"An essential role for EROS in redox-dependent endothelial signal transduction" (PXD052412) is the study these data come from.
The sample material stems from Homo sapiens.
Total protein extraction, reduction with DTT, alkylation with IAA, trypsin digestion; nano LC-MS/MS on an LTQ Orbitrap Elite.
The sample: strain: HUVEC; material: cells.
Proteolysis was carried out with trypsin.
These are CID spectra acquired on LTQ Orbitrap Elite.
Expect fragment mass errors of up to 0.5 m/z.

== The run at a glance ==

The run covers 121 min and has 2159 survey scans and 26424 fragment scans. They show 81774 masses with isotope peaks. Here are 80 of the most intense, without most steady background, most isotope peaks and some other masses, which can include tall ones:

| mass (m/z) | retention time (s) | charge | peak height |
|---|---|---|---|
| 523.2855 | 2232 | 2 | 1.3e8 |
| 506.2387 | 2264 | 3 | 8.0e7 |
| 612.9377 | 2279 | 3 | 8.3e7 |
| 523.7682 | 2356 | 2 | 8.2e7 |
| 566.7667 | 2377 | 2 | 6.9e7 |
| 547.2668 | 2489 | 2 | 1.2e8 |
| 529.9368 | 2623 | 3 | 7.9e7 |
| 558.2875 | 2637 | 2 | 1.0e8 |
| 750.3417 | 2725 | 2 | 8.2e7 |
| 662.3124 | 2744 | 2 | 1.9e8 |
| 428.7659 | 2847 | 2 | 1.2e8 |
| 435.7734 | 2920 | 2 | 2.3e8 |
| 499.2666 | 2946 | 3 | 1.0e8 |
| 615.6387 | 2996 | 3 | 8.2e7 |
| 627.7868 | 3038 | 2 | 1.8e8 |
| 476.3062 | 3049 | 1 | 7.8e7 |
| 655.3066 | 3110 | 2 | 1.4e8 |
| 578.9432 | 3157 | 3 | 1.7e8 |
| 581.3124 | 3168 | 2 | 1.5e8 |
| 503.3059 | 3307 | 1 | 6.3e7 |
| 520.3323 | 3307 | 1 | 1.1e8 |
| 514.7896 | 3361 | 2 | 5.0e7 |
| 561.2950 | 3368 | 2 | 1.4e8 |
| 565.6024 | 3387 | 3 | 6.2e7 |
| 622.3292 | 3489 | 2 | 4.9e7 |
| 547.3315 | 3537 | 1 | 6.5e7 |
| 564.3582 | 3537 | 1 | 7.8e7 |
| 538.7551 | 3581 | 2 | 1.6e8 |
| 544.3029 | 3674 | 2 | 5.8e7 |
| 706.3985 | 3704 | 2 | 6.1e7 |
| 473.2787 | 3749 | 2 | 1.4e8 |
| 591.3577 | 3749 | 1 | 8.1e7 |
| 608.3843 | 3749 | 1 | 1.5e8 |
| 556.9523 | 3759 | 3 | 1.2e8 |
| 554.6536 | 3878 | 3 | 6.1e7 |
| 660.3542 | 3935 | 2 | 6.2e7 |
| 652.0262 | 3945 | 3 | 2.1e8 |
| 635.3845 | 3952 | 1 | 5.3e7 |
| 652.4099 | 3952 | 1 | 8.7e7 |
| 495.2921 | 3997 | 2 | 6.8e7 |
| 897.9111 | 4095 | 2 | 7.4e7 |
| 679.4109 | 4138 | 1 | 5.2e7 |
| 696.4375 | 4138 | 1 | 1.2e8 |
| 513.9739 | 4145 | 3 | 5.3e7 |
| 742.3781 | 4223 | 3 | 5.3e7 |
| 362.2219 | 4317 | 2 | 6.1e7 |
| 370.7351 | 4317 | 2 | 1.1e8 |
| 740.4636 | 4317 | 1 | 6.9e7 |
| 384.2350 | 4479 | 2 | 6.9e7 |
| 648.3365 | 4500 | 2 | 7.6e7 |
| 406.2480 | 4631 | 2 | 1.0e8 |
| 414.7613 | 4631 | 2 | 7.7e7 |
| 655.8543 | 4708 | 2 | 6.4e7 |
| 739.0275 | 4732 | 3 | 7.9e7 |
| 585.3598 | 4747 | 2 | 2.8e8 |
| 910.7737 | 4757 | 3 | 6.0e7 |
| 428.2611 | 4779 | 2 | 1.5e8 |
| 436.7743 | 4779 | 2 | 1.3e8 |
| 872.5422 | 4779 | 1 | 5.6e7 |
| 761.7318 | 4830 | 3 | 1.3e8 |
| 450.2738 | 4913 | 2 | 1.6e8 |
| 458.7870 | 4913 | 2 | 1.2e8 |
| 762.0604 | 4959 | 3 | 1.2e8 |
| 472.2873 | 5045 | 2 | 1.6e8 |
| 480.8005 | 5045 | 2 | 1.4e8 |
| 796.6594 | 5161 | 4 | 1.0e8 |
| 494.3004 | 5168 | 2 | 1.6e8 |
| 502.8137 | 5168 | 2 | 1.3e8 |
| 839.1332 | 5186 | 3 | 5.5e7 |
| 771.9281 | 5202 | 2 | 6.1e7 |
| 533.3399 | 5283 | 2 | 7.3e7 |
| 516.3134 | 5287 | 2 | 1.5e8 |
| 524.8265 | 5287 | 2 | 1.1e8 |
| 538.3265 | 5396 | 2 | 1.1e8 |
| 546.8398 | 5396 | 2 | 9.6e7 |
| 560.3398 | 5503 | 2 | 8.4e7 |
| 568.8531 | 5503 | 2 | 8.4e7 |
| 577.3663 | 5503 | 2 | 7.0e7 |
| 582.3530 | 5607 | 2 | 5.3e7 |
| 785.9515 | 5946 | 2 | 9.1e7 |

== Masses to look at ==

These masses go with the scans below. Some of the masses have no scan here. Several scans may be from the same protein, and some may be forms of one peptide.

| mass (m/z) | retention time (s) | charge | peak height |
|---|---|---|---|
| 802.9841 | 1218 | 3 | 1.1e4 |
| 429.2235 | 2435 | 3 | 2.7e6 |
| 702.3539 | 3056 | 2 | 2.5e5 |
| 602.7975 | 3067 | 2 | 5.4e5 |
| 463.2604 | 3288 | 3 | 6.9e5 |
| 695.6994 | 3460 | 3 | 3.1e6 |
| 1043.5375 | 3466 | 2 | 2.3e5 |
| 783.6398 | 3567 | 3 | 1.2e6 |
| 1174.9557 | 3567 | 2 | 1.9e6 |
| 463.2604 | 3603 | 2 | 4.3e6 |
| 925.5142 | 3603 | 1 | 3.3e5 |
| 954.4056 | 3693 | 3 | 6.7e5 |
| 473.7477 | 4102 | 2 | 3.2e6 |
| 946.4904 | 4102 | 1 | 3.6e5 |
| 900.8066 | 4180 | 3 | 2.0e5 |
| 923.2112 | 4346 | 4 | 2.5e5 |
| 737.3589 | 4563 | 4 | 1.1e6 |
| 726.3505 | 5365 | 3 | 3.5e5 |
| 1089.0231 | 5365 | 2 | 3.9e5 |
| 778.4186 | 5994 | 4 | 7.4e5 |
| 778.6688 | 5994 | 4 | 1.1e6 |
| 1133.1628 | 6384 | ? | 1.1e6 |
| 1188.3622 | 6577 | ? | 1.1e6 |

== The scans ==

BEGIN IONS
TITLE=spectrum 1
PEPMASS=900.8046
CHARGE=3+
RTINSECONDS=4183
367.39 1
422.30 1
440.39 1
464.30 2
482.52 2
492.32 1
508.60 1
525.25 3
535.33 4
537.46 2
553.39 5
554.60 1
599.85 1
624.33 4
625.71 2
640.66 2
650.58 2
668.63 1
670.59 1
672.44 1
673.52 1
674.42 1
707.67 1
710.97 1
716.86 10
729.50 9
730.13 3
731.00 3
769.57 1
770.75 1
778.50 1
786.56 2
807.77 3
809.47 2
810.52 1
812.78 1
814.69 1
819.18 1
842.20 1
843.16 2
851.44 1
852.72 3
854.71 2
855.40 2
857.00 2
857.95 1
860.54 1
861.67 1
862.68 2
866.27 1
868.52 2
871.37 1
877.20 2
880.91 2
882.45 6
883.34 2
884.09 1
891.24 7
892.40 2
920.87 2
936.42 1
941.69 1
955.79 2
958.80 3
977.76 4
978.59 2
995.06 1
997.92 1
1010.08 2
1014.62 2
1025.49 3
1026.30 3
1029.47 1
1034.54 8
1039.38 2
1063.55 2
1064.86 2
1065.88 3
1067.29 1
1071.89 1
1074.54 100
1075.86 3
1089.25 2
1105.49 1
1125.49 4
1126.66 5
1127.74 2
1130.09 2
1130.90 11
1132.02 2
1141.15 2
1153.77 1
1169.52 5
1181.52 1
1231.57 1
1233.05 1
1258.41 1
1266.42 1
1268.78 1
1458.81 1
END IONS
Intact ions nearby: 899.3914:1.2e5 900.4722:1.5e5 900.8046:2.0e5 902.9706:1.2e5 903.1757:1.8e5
Peptide call: APASLLPPAPEHSPPSSPLTQ[+0.9840]PPEGPK
Conf.: highly likely
Peak identities: 535.33: b(6)-H2O; 553.39: b(6); 624.33: y(6); 716.86: y(14)²⁺ or y(21)³⁺; 729.50: b(8)-H2O; 877.20: y(26)³⁺; 977.76: y(19)²⁺; 1026.30: y(20)²⁺; 1074.54: y(21)²⁺; 1130.90: y(22)²⁺

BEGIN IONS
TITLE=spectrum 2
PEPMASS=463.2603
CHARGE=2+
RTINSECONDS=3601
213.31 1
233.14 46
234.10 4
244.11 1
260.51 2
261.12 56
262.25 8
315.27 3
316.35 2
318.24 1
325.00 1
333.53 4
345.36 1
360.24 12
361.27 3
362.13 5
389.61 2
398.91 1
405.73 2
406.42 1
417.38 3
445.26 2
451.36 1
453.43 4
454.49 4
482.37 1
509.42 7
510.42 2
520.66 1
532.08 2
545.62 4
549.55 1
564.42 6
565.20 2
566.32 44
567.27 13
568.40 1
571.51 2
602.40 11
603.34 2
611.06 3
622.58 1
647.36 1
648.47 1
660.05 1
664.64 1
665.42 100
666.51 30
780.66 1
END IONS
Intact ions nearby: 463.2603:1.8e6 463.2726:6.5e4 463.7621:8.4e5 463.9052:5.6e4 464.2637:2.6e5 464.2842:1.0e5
Peptide call: FLVGFTNK
Conf.: almost certain
Peak identities: 233.14: a(2); 261.12: y(2) or b(2); 360.24: b(3); 361.27: b(3) isotope; 362.13: y(3); 417.38: b(4); 454.49: precursor-H2O²⁺; 509.42: y(4); 510.42: y(4) isotope; 564.42: b(5); 566.32: y(5); 567.27: y(5) isotope; 665.42: y(6); 666.51: y(6) isotope

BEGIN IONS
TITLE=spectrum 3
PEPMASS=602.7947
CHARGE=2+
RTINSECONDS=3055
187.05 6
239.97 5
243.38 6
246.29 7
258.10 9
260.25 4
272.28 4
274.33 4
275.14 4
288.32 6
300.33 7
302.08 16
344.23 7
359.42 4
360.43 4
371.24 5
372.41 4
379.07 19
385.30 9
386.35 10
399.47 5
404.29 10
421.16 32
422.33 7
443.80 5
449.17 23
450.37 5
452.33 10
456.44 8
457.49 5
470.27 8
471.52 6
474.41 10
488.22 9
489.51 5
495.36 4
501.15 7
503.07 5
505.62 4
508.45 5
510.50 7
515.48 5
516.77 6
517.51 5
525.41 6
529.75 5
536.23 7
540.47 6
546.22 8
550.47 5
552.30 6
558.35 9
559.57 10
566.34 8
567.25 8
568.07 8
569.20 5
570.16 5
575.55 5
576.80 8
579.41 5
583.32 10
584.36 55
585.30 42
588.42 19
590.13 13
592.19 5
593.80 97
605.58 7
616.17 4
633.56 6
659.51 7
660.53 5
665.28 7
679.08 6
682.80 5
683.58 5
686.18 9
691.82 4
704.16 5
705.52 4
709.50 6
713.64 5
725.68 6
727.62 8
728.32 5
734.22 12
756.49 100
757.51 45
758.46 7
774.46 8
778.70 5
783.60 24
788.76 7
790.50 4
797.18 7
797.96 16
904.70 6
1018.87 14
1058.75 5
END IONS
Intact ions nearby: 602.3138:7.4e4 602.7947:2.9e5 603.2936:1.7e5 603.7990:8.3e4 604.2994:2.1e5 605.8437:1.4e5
Peptide call: GEDFPANN[+0.9840]IVK
Conf.: highly likely
Other candidates: GEDFPAN[+0.9840]NIVK, less likely
The peaks do not settle the modification site.
Peak identities for the leading candidate: 187.05: b(2); 246.29: y(2); 302.08: b(3); 359.42: y(3); 379.07: y(7)²⁺; 421.16: a(4); 449.17: b(4); 450.37: b(4) isotope; 452.33: y(8)²⁺; 474.41: y(4); 546.22: b(5); 588.42: y(5); 593.80: precursor-H2O²⁺; 659.51: y(6); 756.49: y(7); 757.51: y(7) isotope

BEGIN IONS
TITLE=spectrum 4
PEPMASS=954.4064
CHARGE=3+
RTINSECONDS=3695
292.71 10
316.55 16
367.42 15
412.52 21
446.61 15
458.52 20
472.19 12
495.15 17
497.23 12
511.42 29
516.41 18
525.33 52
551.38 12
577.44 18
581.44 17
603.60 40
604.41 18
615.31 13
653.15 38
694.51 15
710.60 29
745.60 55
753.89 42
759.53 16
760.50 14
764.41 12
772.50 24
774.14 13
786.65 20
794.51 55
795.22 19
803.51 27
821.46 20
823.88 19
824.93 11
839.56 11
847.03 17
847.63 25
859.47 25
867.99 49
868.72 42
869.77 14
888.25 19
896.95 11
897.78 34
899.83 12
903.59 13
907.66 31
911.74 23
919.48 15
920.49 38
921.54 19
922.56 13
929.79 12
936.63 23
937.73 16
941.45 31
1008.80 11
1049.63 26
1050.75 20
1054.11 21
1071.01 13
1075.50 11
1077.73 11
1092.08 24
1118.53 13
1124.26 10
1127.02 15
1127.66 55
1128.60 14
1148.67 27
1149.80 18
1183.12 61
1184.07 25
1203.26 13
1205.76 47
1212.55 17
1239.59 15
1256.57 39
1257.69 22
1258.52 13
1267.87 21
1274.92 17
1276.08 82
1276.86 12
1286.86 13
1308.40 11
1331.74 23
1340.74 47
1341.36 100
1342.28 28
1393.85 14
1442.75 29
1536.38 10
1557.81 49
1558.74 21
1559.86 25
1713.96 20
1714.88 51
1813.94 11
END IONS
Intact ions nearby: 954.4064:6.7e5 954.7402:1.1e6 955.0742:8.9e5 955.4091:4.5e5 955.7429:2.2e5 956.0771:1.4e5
Peptide call: AALEKDYEEVGVDSVEGEGEEEGEEY
Conf.: almost certain
Peak identities: 367.42: b(4)-H2O; 497.23: y(4); 525.33: b(9)²⁺; 603.60: b(11)²⁺; 653.15: b(12)²⁺; 710.60: b(13)²⁺; 753.89: b(14)²⁺; 794.51: b(15)-H2O²⁺; 803.51: b(15)²⁺; 867.99: b(16)²⁺; 903.59: b(8)-NH3; 920.49: b(8); 921.54: b(8) isotope; 941.45: y(8); 1049.63: b(9); 1050.75: b(9) isotope; 1054.11: b(20)²⁺; 1118.53: b(21)²⁺; 1127.66: y(10); 1128.60: y(10) isotope; 1148.67: b(10); 1149.80: b(10) isotope; 1183.12: b(22)²⁺; 1205.76: b(11); 1256.57: y(11); 1257.69: y(11) isotope; 1276.08: b(24)²⁺; 1286.86: b(12)-H2O; 1331.74: b(25)-H2O²⁺; 1340.74: b(25)²⁺; 1442.75: y(13); 1557.81: y(14); 1558.74: y(14) isotope; 1713.96: y(16)

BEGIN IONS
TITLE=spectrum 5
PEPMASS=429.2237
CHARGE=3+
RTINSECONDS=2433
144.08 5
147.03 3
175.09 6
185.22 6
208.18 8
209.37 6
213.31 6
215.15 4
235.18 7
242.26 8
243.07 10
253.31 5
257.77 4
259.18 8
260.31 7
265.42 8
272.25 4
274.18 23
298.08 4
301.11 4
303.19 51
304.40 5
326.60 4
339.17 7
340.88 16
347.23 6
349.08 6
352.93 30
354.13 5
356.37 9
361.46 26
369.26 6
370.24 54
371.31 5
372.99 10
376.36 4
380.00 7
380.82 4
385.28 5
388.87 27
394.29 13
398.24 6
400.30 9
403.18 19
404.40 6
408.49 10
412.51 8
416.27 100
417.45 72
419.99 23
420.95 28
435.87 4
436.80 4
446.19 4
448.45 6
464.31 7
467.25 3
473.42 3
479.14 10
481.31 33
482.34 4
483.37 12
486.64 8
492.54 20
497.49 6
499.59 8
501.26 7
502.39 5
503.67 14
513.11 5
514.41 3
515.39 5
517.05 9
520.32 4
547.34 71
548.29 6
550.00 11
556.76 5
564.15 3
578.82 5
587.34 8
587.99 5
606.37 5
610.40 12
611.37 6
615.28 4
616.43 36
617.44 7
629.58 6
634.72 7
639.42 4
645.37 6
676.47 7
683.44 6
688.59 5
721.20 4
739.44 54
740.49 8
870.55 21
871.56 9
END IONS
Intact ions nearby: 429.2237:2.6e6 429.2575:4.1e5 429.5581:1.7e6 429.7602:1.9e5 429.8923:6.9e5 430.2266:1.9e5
Peptide call: GEDDKMPPLRK
Conf.: more likely than not
Peak identities: 147.03: y(1); 274.18: a(3); 303.19: y(2); 416.27: y(3); 483.37: b(9)-H2O²⁺; 492.54: b(9)²⁺ or y(8)²⁺; 610.40: y(5); 611.37: y(5) isotope

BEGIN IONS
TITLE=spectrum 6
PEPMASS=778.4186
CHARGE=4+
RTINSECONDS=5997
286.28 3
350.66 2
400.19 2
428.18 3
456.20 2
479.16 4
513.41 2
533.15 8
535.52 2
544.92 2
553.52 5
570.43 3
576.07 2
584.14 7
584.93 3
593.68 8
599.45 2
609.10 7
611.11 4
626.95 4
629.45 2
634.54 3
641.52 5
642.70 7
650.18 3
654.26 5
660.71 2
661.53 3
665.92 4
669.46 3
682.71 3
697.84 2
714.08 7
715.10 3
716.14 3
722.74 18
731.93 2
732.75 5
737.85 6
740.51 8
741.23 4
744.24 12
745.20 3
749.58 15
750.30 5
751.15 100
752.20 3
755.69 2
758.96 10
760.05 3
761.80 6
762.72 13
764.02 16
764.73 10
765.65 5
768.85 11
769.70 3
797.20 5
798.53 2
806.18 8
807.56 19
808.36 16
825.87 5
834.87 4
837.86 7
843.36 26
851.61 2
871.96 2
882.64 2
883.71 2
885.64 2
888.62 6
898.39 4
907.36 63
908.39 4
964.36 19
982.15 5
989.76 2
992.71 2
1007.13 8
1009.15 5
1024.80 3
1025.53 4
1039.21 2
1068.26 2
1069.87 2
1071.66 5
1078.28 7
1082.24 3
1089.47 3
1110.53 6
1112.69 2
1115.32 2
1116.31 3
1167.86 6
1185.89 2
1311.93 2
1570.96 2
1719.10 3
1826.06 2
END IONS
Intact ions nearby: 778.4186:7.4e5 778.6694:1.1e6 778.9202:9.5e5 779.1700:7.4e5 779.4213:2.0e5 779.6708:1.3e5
Peptide call: LFNHLSAVSESIQALGWVAMAPKPGPYVK
Conf.: highly likely
Peak identities: 593.68: b(11)²⁺; 722.74: y(13)²⁺; 749.58: b(14)²⁺; 751.15: y(14)²⁺; 806.18: b(15)²⁺; 807.56: y(15)²⁺; 843.36: y(16)²⁺; 882.64: b(8); 885.64: y(8); 907.36: y(17)²⁺; 1007.13: y(19)²⁺; 1071.66: y(20)²⁺; 1078.28: b(20)²⁺; 1115.32: y(21)²⁺

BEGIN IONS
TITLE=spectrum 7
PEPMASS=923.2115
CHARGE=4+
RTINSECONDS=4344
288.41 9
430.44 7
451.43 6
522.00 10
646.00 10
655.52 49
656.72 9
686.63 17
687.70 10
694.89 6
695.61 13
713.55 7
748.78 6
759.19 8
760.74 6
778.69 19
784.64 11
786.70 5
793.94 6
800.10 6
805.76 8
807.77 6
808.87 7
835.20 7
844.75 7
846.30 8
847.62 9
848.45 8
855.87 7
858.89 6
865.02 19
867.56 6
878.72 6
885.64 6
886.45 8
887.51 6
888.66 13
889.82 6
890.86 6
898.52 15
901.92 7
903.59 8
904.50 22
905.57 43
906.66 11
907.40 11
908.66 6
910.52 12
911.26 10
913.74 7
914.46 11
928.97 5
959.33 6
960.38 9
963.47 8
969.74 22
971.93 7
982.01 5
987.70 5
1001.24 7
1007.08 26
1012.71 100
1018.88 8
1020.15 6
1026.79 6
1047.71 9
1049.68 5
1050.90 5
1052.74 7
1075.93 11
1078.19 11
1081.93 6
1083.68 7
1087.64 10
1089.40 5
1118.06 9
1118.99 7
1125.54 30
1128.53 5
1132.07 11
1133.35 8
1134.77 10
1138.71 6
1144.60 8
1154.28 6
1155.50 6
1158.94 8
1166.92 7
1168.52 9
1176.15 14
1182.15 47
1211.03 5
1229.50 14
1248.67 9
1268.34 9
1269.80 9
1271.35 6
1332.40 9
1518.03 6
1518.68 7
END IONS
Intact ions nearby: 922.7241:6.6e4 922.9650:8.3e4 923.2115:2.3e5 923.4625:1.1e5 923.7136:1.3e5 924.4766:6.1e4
Peptide call: RKPPVPLDWAEVQSQGEETNASDQQNEPQLGLK isolated at M+1
Conf.: more likely than not
Other candidates: R[+0.9840]KPPVPLDWAEVQSQGEETNASDQQNEPQLGLK, less likely
Peak identities for the leading candidate: 430.44: y(4); 655.52: y(6); 759.19: b(13)²⁺; 778.69: b(21)³⁺; 784.64: y(7); 885.64: b(8)-H2O; 888.66: b(24)³⁺; 898.52: y(8); 903.59: b(8); 1026.79: y(9); 1078.19: y(20)-H2O²⁺; 1268.34: b(23)²⁺; 1269.80: y(11); 1332.40: b(24)²⁺; 1518.03: b(27)²⁺

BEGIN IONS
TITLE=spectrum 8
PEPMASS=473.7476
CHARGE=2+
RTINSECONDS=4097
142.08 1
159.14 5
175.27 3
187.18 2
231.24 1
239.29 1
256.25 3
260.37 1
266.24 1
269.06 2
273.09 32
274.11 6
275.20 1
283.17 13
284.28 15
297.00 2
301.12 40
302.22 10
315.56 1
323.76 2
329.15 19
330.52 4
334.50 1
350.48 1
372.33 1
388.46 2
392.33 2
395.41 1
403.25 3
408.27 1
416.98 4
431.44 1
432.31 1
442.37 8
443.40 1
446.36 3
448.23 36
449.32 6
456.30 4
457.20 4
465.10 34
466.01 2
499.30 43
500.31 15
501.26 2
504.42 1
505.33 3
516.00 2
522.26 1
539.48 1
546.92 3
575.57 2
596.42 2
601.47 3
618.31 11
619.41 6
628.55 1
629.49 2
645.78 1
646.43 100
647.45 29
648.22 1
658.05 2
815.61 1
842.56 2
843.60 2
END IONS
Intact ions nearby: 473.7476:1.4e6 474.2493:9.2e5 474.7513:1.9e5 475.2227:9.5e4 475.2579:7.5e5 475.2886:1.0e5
Peptide call: HYAASKNR
Conf.: highly likely
Peak identities: 175.27: y(1); 273.09: a(2); 283.17: b(2)-H2O; 301.12: b(2); 323.76: y(6)²⁺; 465.10: precursor-H2O²⁺; 646.43: y(6); 647.45: y(6) isotope

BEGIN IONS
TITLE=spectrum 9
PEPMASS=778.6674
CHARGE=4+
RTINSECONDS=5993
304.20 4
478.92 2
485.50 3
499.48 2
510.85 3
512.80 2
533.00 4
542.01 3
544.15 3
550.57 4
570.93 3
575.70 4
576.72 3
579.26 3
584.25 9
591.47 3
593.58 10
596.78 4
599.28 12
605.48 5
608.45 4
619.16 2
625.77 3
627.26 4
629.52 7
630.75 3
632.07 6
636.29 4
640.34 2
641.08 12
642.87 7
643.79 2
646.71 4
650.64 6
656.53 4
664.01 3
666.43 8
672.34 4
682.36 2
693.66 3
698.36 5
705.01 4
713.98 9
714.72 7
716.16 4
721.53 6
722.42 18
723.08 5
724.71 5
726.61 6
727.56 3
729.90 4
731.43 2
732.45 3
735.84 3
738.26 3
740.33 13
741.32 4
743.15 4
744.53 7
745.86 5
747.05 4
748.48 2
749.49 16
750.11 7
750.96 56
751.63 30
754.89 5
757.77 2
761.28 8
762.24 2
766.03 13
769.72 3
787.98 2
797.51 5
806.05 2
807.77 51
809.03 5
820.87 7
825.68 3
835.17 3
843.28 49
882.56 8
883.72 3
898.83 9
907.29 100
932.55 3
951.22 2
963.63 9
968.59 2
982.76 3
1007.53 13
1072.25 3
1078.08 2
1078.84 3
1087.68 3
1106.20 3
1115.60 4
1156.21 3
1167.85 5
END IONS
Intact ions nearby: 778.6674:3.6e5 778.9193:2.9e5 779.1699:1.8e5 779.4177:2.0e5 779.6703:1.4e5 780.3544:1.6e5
Peptide call: LFNHLSAVSESIQALGWVAMAPKPGPYVK isolated at M+1
Conf.: highly likely
Peak identities: 584.25: b(11)-H2O²⁺; 593.58: b(11)²⁺; 641.08: b(12)-H2O²⁺; 713.98: b(13)²⁺; 722.42: y(13)²⁺; 740.33: b(14)-H2O²⁺; 749.49: b(14)²⁺; 750.96: y(14)²⁺; 807.77: y(15)²⁺; 843.28: y(16)²⁺; 882.56: b(8); 883.72: b(8) isotope; 898.83: y(17)-NH3²⁺; 907.29: y(17)²⁺; 963.63: y(18)²⁺; 1007.53: y(19)²⁺; 1087.68: y(10)

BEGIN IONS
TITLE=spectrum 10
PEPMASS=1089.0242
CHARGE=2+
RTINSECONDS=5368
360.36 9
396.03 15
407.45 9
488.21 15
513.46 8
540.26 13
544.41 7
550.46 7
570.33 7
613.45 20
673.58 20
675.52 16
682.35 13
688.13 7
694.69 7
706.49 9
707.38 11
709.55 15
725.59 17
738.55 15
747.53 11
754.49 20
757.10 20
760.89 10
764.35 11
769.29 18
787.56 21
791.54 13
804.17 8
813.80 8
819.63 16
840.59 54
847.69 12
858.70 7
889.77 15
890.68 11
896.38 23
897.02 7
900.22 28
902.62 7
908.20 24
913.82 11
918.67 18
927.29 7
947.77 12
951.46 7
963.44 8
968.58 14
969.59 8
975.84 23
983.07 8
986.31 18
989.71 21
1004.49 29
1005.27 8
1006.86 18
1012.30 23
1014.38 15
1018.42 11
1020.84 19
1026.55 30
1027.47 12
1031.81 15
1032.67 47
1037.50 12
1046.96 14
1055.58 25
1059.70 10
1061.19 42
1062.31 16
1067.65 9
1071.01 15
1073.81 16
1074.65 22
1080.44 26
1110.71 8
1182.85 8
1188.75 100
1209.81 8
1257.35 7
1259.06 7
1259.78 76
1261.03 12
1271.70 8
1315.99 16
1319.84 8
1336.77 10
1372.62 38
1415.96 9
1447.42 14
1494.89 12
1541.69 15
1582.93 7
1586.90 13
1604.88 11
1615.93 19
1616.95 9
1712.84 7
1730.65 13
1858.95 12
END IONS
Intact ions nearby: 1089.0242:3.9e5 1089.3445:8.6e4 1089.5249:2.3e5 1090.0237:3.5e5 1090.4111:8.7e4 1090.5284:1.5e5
Peptide call: VLGYEGWLAGYQMNFETAK
Conf.: almost certain
Peak identities: 544.41: b(5)-H2O; 709.55: y(6); 787.56: b(7)-H2O; 840.59: y(7); 918.67: b(8); 951.46: y(8)-NH3; 968.58: y(8); 969.59: y(8) isotope; 983.07: y(17)²⁺; 989.71: b(9); 1080.44: precursor-H2O²⁺; 1188.75: y(10); 1209.81: b(11); 1259.78: y(11); 1319.84: b(12)-H2O; 1372.62: y(12); 1582.93: b(14); 1615.93: y(14); 1616.95: y(14) isotope; 1712.84: b(15)-NH3; 1858.95: b(16)

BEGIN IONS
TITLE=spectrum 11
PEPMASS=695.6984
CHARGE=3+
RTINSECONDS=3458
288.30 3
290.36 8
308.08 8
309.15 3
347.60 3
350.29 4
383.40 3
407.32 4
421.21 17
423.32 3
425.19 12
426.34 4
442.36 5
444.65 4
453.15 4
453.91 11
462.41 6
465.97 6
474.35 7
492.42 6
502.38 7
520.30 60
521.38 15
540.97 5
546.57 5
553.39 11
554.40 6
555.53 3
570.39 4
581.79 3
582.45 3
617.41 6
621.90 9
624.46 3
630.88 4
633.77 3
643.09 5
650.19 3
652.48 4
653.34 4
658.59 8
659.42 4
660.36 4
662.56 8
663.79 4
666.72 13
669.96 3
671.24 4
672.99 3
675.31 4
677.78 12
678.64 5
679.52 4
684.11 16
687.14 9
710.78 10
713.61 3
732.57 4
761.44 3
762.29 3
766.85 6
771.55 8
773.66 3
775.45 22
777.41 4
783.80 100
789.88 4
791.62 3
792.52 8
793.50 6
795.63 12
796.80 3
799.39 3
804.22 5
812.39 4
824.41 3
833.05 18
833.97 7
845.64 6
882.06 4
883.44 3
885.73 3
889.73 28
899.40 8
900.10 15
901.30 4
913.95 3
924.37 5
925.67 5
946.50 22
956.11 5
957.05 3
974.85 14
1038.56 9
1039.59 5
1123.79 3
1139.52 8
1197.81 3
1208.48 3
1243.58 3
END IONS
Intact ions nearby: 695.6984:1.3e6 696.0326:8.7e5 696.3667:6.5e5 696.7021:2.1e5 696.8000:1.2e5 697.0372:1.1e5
Peptide call: HGLLVPNNTTDQELQHIR
Conf.: almost certain
Peak identities: 308.08: b(3); 421.21: b(4); 425.19: y(3); 426.34: y(3) isotope; 520.30: b(5); 521.38: b(5) isotope; 553.39: y(4); 570.39: y(9)²⁺; 581.79: b(11)²⁺; 617.41: b(6); 677.78: y(11)²⁺; 710.78: b(13)²⁺; 766.85: b(14)²⁺; 777.41: y(6)-H2O; 783.80: y(13)²⁺; 795.63: y(6); 796.80: y(6) isotope; 833.05: y(14)²⁺; 889.73: y(15)²⁺; 899.40: b(16)²⁺; 946.50: b(9); 974.85: y(17)²⁺; 1038.56: y(8); 1039.59: y(8) isotope; 1139.52: y(9)

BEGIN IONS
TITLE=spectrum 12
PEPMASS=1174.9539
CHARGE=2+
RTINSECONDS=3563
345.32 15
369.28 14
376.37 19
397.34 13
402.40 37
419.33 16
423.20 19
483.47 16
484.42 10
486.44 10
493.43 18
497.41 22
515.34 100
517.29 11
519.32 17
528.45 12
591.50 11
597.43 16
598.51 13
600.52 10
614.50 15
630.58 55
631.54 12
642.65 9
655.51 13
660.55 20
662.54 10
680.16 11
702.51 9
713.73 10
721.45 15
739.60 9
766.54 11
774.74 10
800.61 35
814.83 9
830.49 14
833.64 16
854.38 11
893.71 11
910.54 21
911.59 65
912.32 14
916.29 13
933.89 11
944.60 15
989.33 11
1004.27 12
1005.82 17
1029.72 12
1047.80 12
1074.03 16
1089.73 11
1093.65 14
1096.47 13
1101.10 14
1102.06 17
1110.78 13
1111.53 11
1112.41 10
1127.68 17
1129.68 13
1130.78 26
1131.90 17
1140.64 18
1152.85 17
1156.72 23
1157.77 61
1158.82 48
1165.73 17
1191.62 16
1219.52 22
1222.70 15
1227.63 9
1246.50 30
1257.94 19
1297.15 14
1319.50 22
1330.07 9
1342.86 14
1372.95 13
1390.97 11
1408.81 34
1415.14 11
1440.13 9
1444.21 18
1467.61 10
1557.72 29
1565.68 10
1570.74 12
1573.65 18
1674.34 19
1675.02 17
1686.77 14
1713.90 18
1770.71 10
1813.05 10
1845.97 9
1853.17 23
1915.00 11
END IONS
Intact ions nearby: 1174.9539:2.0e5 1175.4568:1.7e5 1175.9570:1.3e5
Compared with scan 4, this peptide measures about 512.30 Da lighter. The peaks in common include scan 4's y(4), y(10), y(14) and y(16).
Peptide call: DYEEVGVDSVEGEGEEEGEEY
Conf.: highly likely
Peak identities: 497.41: y(4); 519.32: b(4)-H2O; 1093.65: b(10); 1127.68: y(10); 1222.70: b(11); 1408.81: b(13); 1557.72: y(14); 1713.90: y(16); 1813.05: y(17)

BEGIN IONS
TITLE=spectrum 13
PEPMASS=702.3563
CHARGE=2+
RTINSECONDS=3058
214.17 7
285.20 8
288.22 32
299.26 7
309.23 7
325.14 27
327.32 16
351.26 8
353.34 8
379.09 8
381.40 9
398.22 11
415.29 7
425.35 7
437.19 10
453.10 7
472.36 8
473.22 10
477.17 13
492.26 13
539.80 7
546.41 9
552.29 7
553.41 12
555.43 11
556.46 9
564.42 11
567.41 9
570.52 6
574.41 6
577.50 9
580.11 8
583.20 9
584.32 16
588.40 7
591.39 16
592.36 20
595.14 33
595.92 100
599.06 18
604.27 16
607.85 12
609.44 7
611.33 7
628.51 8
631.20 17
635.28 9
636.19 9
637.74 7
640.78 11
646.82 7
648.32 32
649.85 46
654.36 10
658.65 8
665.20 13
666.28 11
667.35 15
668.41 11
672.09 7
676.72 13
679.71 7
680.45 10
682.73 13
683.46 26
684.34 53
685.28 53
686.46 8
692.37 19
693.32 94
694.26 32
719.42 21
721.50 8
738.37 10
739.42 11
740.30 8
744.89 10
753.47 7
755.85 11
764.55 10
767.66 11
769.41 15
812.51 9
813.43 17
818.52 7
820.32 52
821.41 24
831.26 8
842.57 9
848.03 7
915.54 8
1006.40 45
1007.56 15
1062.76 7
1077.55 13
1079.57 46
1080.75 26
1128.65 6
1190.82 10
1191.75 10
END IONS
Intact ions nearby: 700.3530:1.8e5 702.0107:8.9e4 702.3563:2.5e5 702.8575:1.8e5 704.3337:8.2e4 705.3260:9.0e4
Peptide call: VNLAWTAGNSNTR
Conf.: almost certain
Peak identities: 214.17: b(2); 299.26: a(3); 309.23: b(3)-H2O; 327.32: b(3); 398.22: b(4); 477.17: y(4); 567.41: b(5)-NH3; 574.41: y(5)-NH3; 584.32: b(5); 591.39: y(5); 595.92: y(11)²⁺; 648.32: y(6); 667.35: b(6)-H2O; 693.32: precursor-H2O²⁺; 719.42: y(7); 738.37: b(7)-H2O; 739.42: b(7)-NH3; 813.43: b(8); 820.32: y(8); 821.41: y(8) isotope; 1006.40: y(9); 1007.56: y(9) isotope; 1077.55: y(10); 1128.65: b(11)

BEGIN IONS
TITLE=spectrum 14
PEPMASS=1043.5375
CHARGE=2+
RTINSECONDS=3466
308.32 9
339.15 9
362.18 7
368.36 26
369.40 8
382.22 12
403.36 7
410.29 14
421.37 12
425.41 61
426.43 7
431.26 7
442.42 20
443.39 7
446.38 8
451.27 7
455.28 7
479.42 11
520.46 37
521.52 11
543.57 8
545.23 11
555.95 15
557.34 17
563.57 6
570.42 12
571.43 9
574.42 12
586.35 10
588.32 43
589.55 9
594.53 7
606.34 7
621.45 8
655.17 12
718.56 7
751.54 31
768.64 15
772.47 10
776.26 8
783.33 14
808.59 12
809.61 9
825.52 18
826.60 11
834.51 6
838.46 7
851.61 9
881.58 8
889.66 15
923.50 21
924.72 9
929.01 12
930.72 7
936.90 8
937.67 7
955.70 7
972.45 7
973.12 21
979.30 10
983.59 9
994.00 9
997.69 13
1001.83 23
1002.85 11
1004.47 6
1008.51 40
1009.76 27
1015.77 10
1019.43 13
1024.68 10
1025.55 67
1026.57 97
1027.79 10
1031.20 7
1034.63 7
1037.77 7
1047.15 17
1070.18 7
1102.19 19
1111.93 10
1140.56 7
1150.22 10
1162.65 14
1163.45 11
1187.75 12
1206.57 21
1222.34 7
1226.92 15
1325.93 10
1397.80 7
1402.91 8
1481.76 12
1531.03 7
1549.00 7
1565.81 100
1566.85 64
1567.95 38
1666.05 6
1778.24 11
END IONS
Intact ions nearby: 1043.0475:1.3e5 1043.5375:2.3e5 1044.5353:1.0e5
Peptide call: HGLLVPNNTTDQELQ[+0.9840]HIR
Conf.: less likely
Other candidates: HGLLVPNNTTDQELQHIR isolated at M+1, less likely; HGLLVPNNTTDQ[+0.9840]ELQHIR, less likely
Peak identities for the leading candidate: 308.32: b(3); 403.36: b(4)-H2O; 421.37: b(4); 425.41: y(3); 426.43: y(3) isotope; 520.46: b(5); 521.52: b(5) isotope; 621.45: y(10)²⁺; 1034.63: precursor-H2O²⁺; 1140.56: y(9); 1162.65: b(11); 1549.00: y(13)-H2O; 1566.85: y(13); 1567.95: y(13) isotope; 1666.05: y(14)

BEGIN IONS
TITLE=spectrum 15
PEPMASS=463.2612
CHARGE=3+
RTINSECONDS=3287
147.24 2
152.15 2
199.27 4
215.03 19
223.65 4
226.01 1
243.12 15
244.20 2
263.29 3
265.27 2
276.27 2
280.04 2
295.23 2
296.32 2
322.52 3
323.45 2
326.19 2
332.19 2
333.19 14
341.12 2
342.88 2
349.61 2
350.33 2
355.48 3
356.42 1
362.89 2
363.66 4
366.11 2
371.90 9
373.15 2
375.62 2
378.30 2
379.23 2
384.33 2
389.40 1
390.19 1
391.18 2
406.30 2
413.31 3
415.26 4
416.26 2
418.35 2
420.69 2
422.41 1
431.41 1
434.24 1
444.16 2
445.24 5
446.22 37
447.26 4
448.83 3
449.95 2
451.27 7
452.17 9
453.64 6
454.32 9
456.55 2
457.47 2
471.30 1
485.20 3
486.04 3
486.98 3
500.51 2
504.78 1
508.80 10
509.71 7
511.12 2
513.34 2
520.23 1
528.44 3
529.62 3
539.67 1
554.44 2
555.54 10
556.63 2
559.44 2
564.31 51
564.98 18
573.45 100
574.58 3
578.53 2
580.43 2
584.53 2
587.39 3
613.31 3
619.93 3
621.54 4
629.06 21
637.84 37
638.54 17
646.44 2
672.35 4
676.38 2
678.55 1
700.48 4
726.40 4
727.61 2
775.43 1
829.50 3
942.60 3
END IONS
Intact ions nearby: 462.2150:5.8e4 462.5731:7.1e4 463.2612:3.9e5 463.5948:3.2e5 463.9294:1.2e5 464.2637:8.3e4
Peptide call: LEELKESILADK
Conf.: almost certain
Peak identities: 147.24: y(1); 215.03: a(2); 243.12: b(2); 333.19: y(3); 371.90: b(6)²⁺; 415.26: b(7)²⁺; 446.22: y(4); 447.26: y(4) isotope; 452.17: y(8)²⁺; 485.20: b(4); 508.80: y(9)²⁺; 528.44: b(9)²⁺; 564.31: b(10)²⁺; 573.45: y(10)²⁺; 613.31: b(5); 621.54: b(11)²⁺; 629.06: y(11)-H2O²⁺; 637.84: y(11)²⁺; 829.50: b(7); 942.60: b(8)

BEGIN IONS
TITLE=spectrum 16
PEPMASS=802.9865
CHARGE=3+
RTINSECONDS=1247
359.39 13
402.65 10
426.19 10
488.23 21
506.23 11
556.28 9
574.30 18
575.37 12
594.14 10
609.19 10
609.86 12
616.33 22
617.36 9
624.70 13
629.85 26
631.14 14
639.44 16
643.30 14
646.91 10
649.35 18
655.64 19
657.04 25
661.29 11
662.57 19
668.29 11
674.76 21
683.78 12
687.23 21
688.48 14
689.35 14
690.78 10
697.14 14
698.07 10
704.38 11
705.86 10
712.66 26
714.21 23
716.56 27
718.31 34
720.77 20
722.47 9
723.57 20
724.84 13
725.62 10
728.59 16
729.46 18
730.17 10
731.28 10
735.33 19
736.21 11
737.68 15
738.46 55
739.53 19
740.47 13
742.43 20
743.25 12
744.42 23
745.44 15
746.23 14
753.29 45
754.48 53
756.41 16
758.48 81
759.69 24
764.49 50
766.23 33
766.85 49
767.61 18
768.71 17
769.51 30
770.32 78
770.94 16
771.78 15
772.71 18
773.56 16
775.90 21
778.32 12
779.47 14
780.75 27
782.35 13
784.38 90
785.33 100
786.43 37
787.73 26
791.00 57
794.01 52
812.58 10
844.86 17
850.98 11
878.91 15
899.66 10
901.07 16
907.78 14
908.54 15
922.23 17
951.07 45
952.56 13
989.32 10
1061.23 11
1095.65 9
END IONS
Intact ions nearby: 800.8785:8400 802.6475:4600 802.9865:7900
Peptide call: YGPGCEQLCGCLNGGSCDAATGACR isolated at M+1
Conf.: less likely
Peak identities: 649.35: y(7); 735.33: b(7); 736.21: b(7) isotope; 764.49: y(8); 770.32: b(16)²⁺

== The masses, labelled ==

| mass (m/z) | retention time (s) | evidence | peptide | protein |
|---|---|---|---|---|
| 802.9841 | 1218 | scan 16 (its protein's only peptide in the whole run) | YGPGCEQLCGCLNGGSCDAATGACR isolated at M+1 (only a guess) | MEGF6, if the peptide is right (rests on one peptide) |
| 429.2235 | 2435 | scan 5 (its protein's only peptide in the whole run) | GEDDKMPPLRK (uncertain) | CEP350, if the peptide is right (rests on one peptide) |
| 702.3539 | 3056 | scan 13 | VNLAWTAGNSNTR | VDAC1 |
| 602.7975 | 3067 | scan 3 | GEDFPANN[+0.9840]IVK (site uncertain) | SSR1 |
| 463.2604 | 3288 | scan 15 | LEELKESILADK | PSMD10 |
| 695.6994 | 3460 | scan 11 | HGLLVPNNTTDQELQHIR | EIF6 |
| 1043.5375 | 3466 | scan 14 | HGLLVPNNTTDQELQ[+0.9840]HIR (only a guess) | EIF6, if the peptide is right |
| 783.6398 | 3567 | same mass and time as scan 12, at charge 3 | DYEEVGVDSVEGEGEEEGEEY | TUBA1A (or a close relative) |
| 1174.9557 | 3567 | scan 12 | DYEEVGVDSVEGEGEEEGEEY | TUBA1A (or a close relative) |
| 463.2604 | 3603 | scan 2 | FLVGFTNK | SSR1 |
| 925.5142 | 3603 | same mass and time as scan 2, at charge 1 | FLVGFTNK | SSR1 |
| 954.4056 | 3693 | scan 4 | AALEKDYEEVGVDSVEGEGEEEGEEY | TUBA1A (or a close relative) |
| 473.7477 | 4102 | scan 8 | HYAASKNR | PSMD10 |
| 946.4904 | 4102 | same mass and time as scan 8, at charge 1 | HYAASKNR | PSMD10 |
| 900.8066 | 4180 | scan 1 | APASLLPPAPEHSPPSSPLTQ[+0.9840]PPEGPK | NOS3 |
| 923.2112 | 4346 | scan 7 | RKPPVPLDWAEVQSQGEETNASDQQNEPQLGLK isolated at M+1 (uncertain) | UBA2, if the peptide is right |
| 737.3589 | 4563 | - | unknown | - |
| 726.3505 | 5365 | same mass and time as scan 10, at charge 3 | VLGYEGWLAGYQMNFETAK | VDAC1 |
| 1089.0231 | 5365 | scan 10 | VLGYEGWLAGYQMNFETAK | VDAC1 |
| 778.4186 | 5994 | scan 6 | LFNHLSAVSESIQALGWVAMAPKPGPYVK | CAP1 |
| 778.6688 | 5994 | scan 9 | LFNHLSAVSESIQALGWVAMAPKPGPYVK isolated at M+1 | CAP1 |
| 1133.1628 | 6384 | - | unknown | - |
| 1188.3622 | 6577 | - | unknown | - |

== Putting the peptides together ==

- Scans 2 and 3: 2 peptides of Translocon-associated protein subunit alpha (SSR1, P43307). These scans cover residues 92-110 of its 286 residues.
- Scans 4 and 12: 2 peptides of Tubulin alpha-1A chain (TUBA1A, Q71U36). These scans cover residues 426-451 of its 451 residues. Each could also come from a close relative.
- Scans 8 and 15: 2 peptides of 26S proteasome non-ATPase regulatory subunit 10 (PSMD10, O75832). These scans cover residues 19-30 and 111-118 of its 226 residues.
- Scans 10 and 13: 2 peptides of Non-selective voltage-gated ion channel VDAC1 (VDAC1, P21796). These scans cover residues 143-161 and 206-218 of its 283 residues.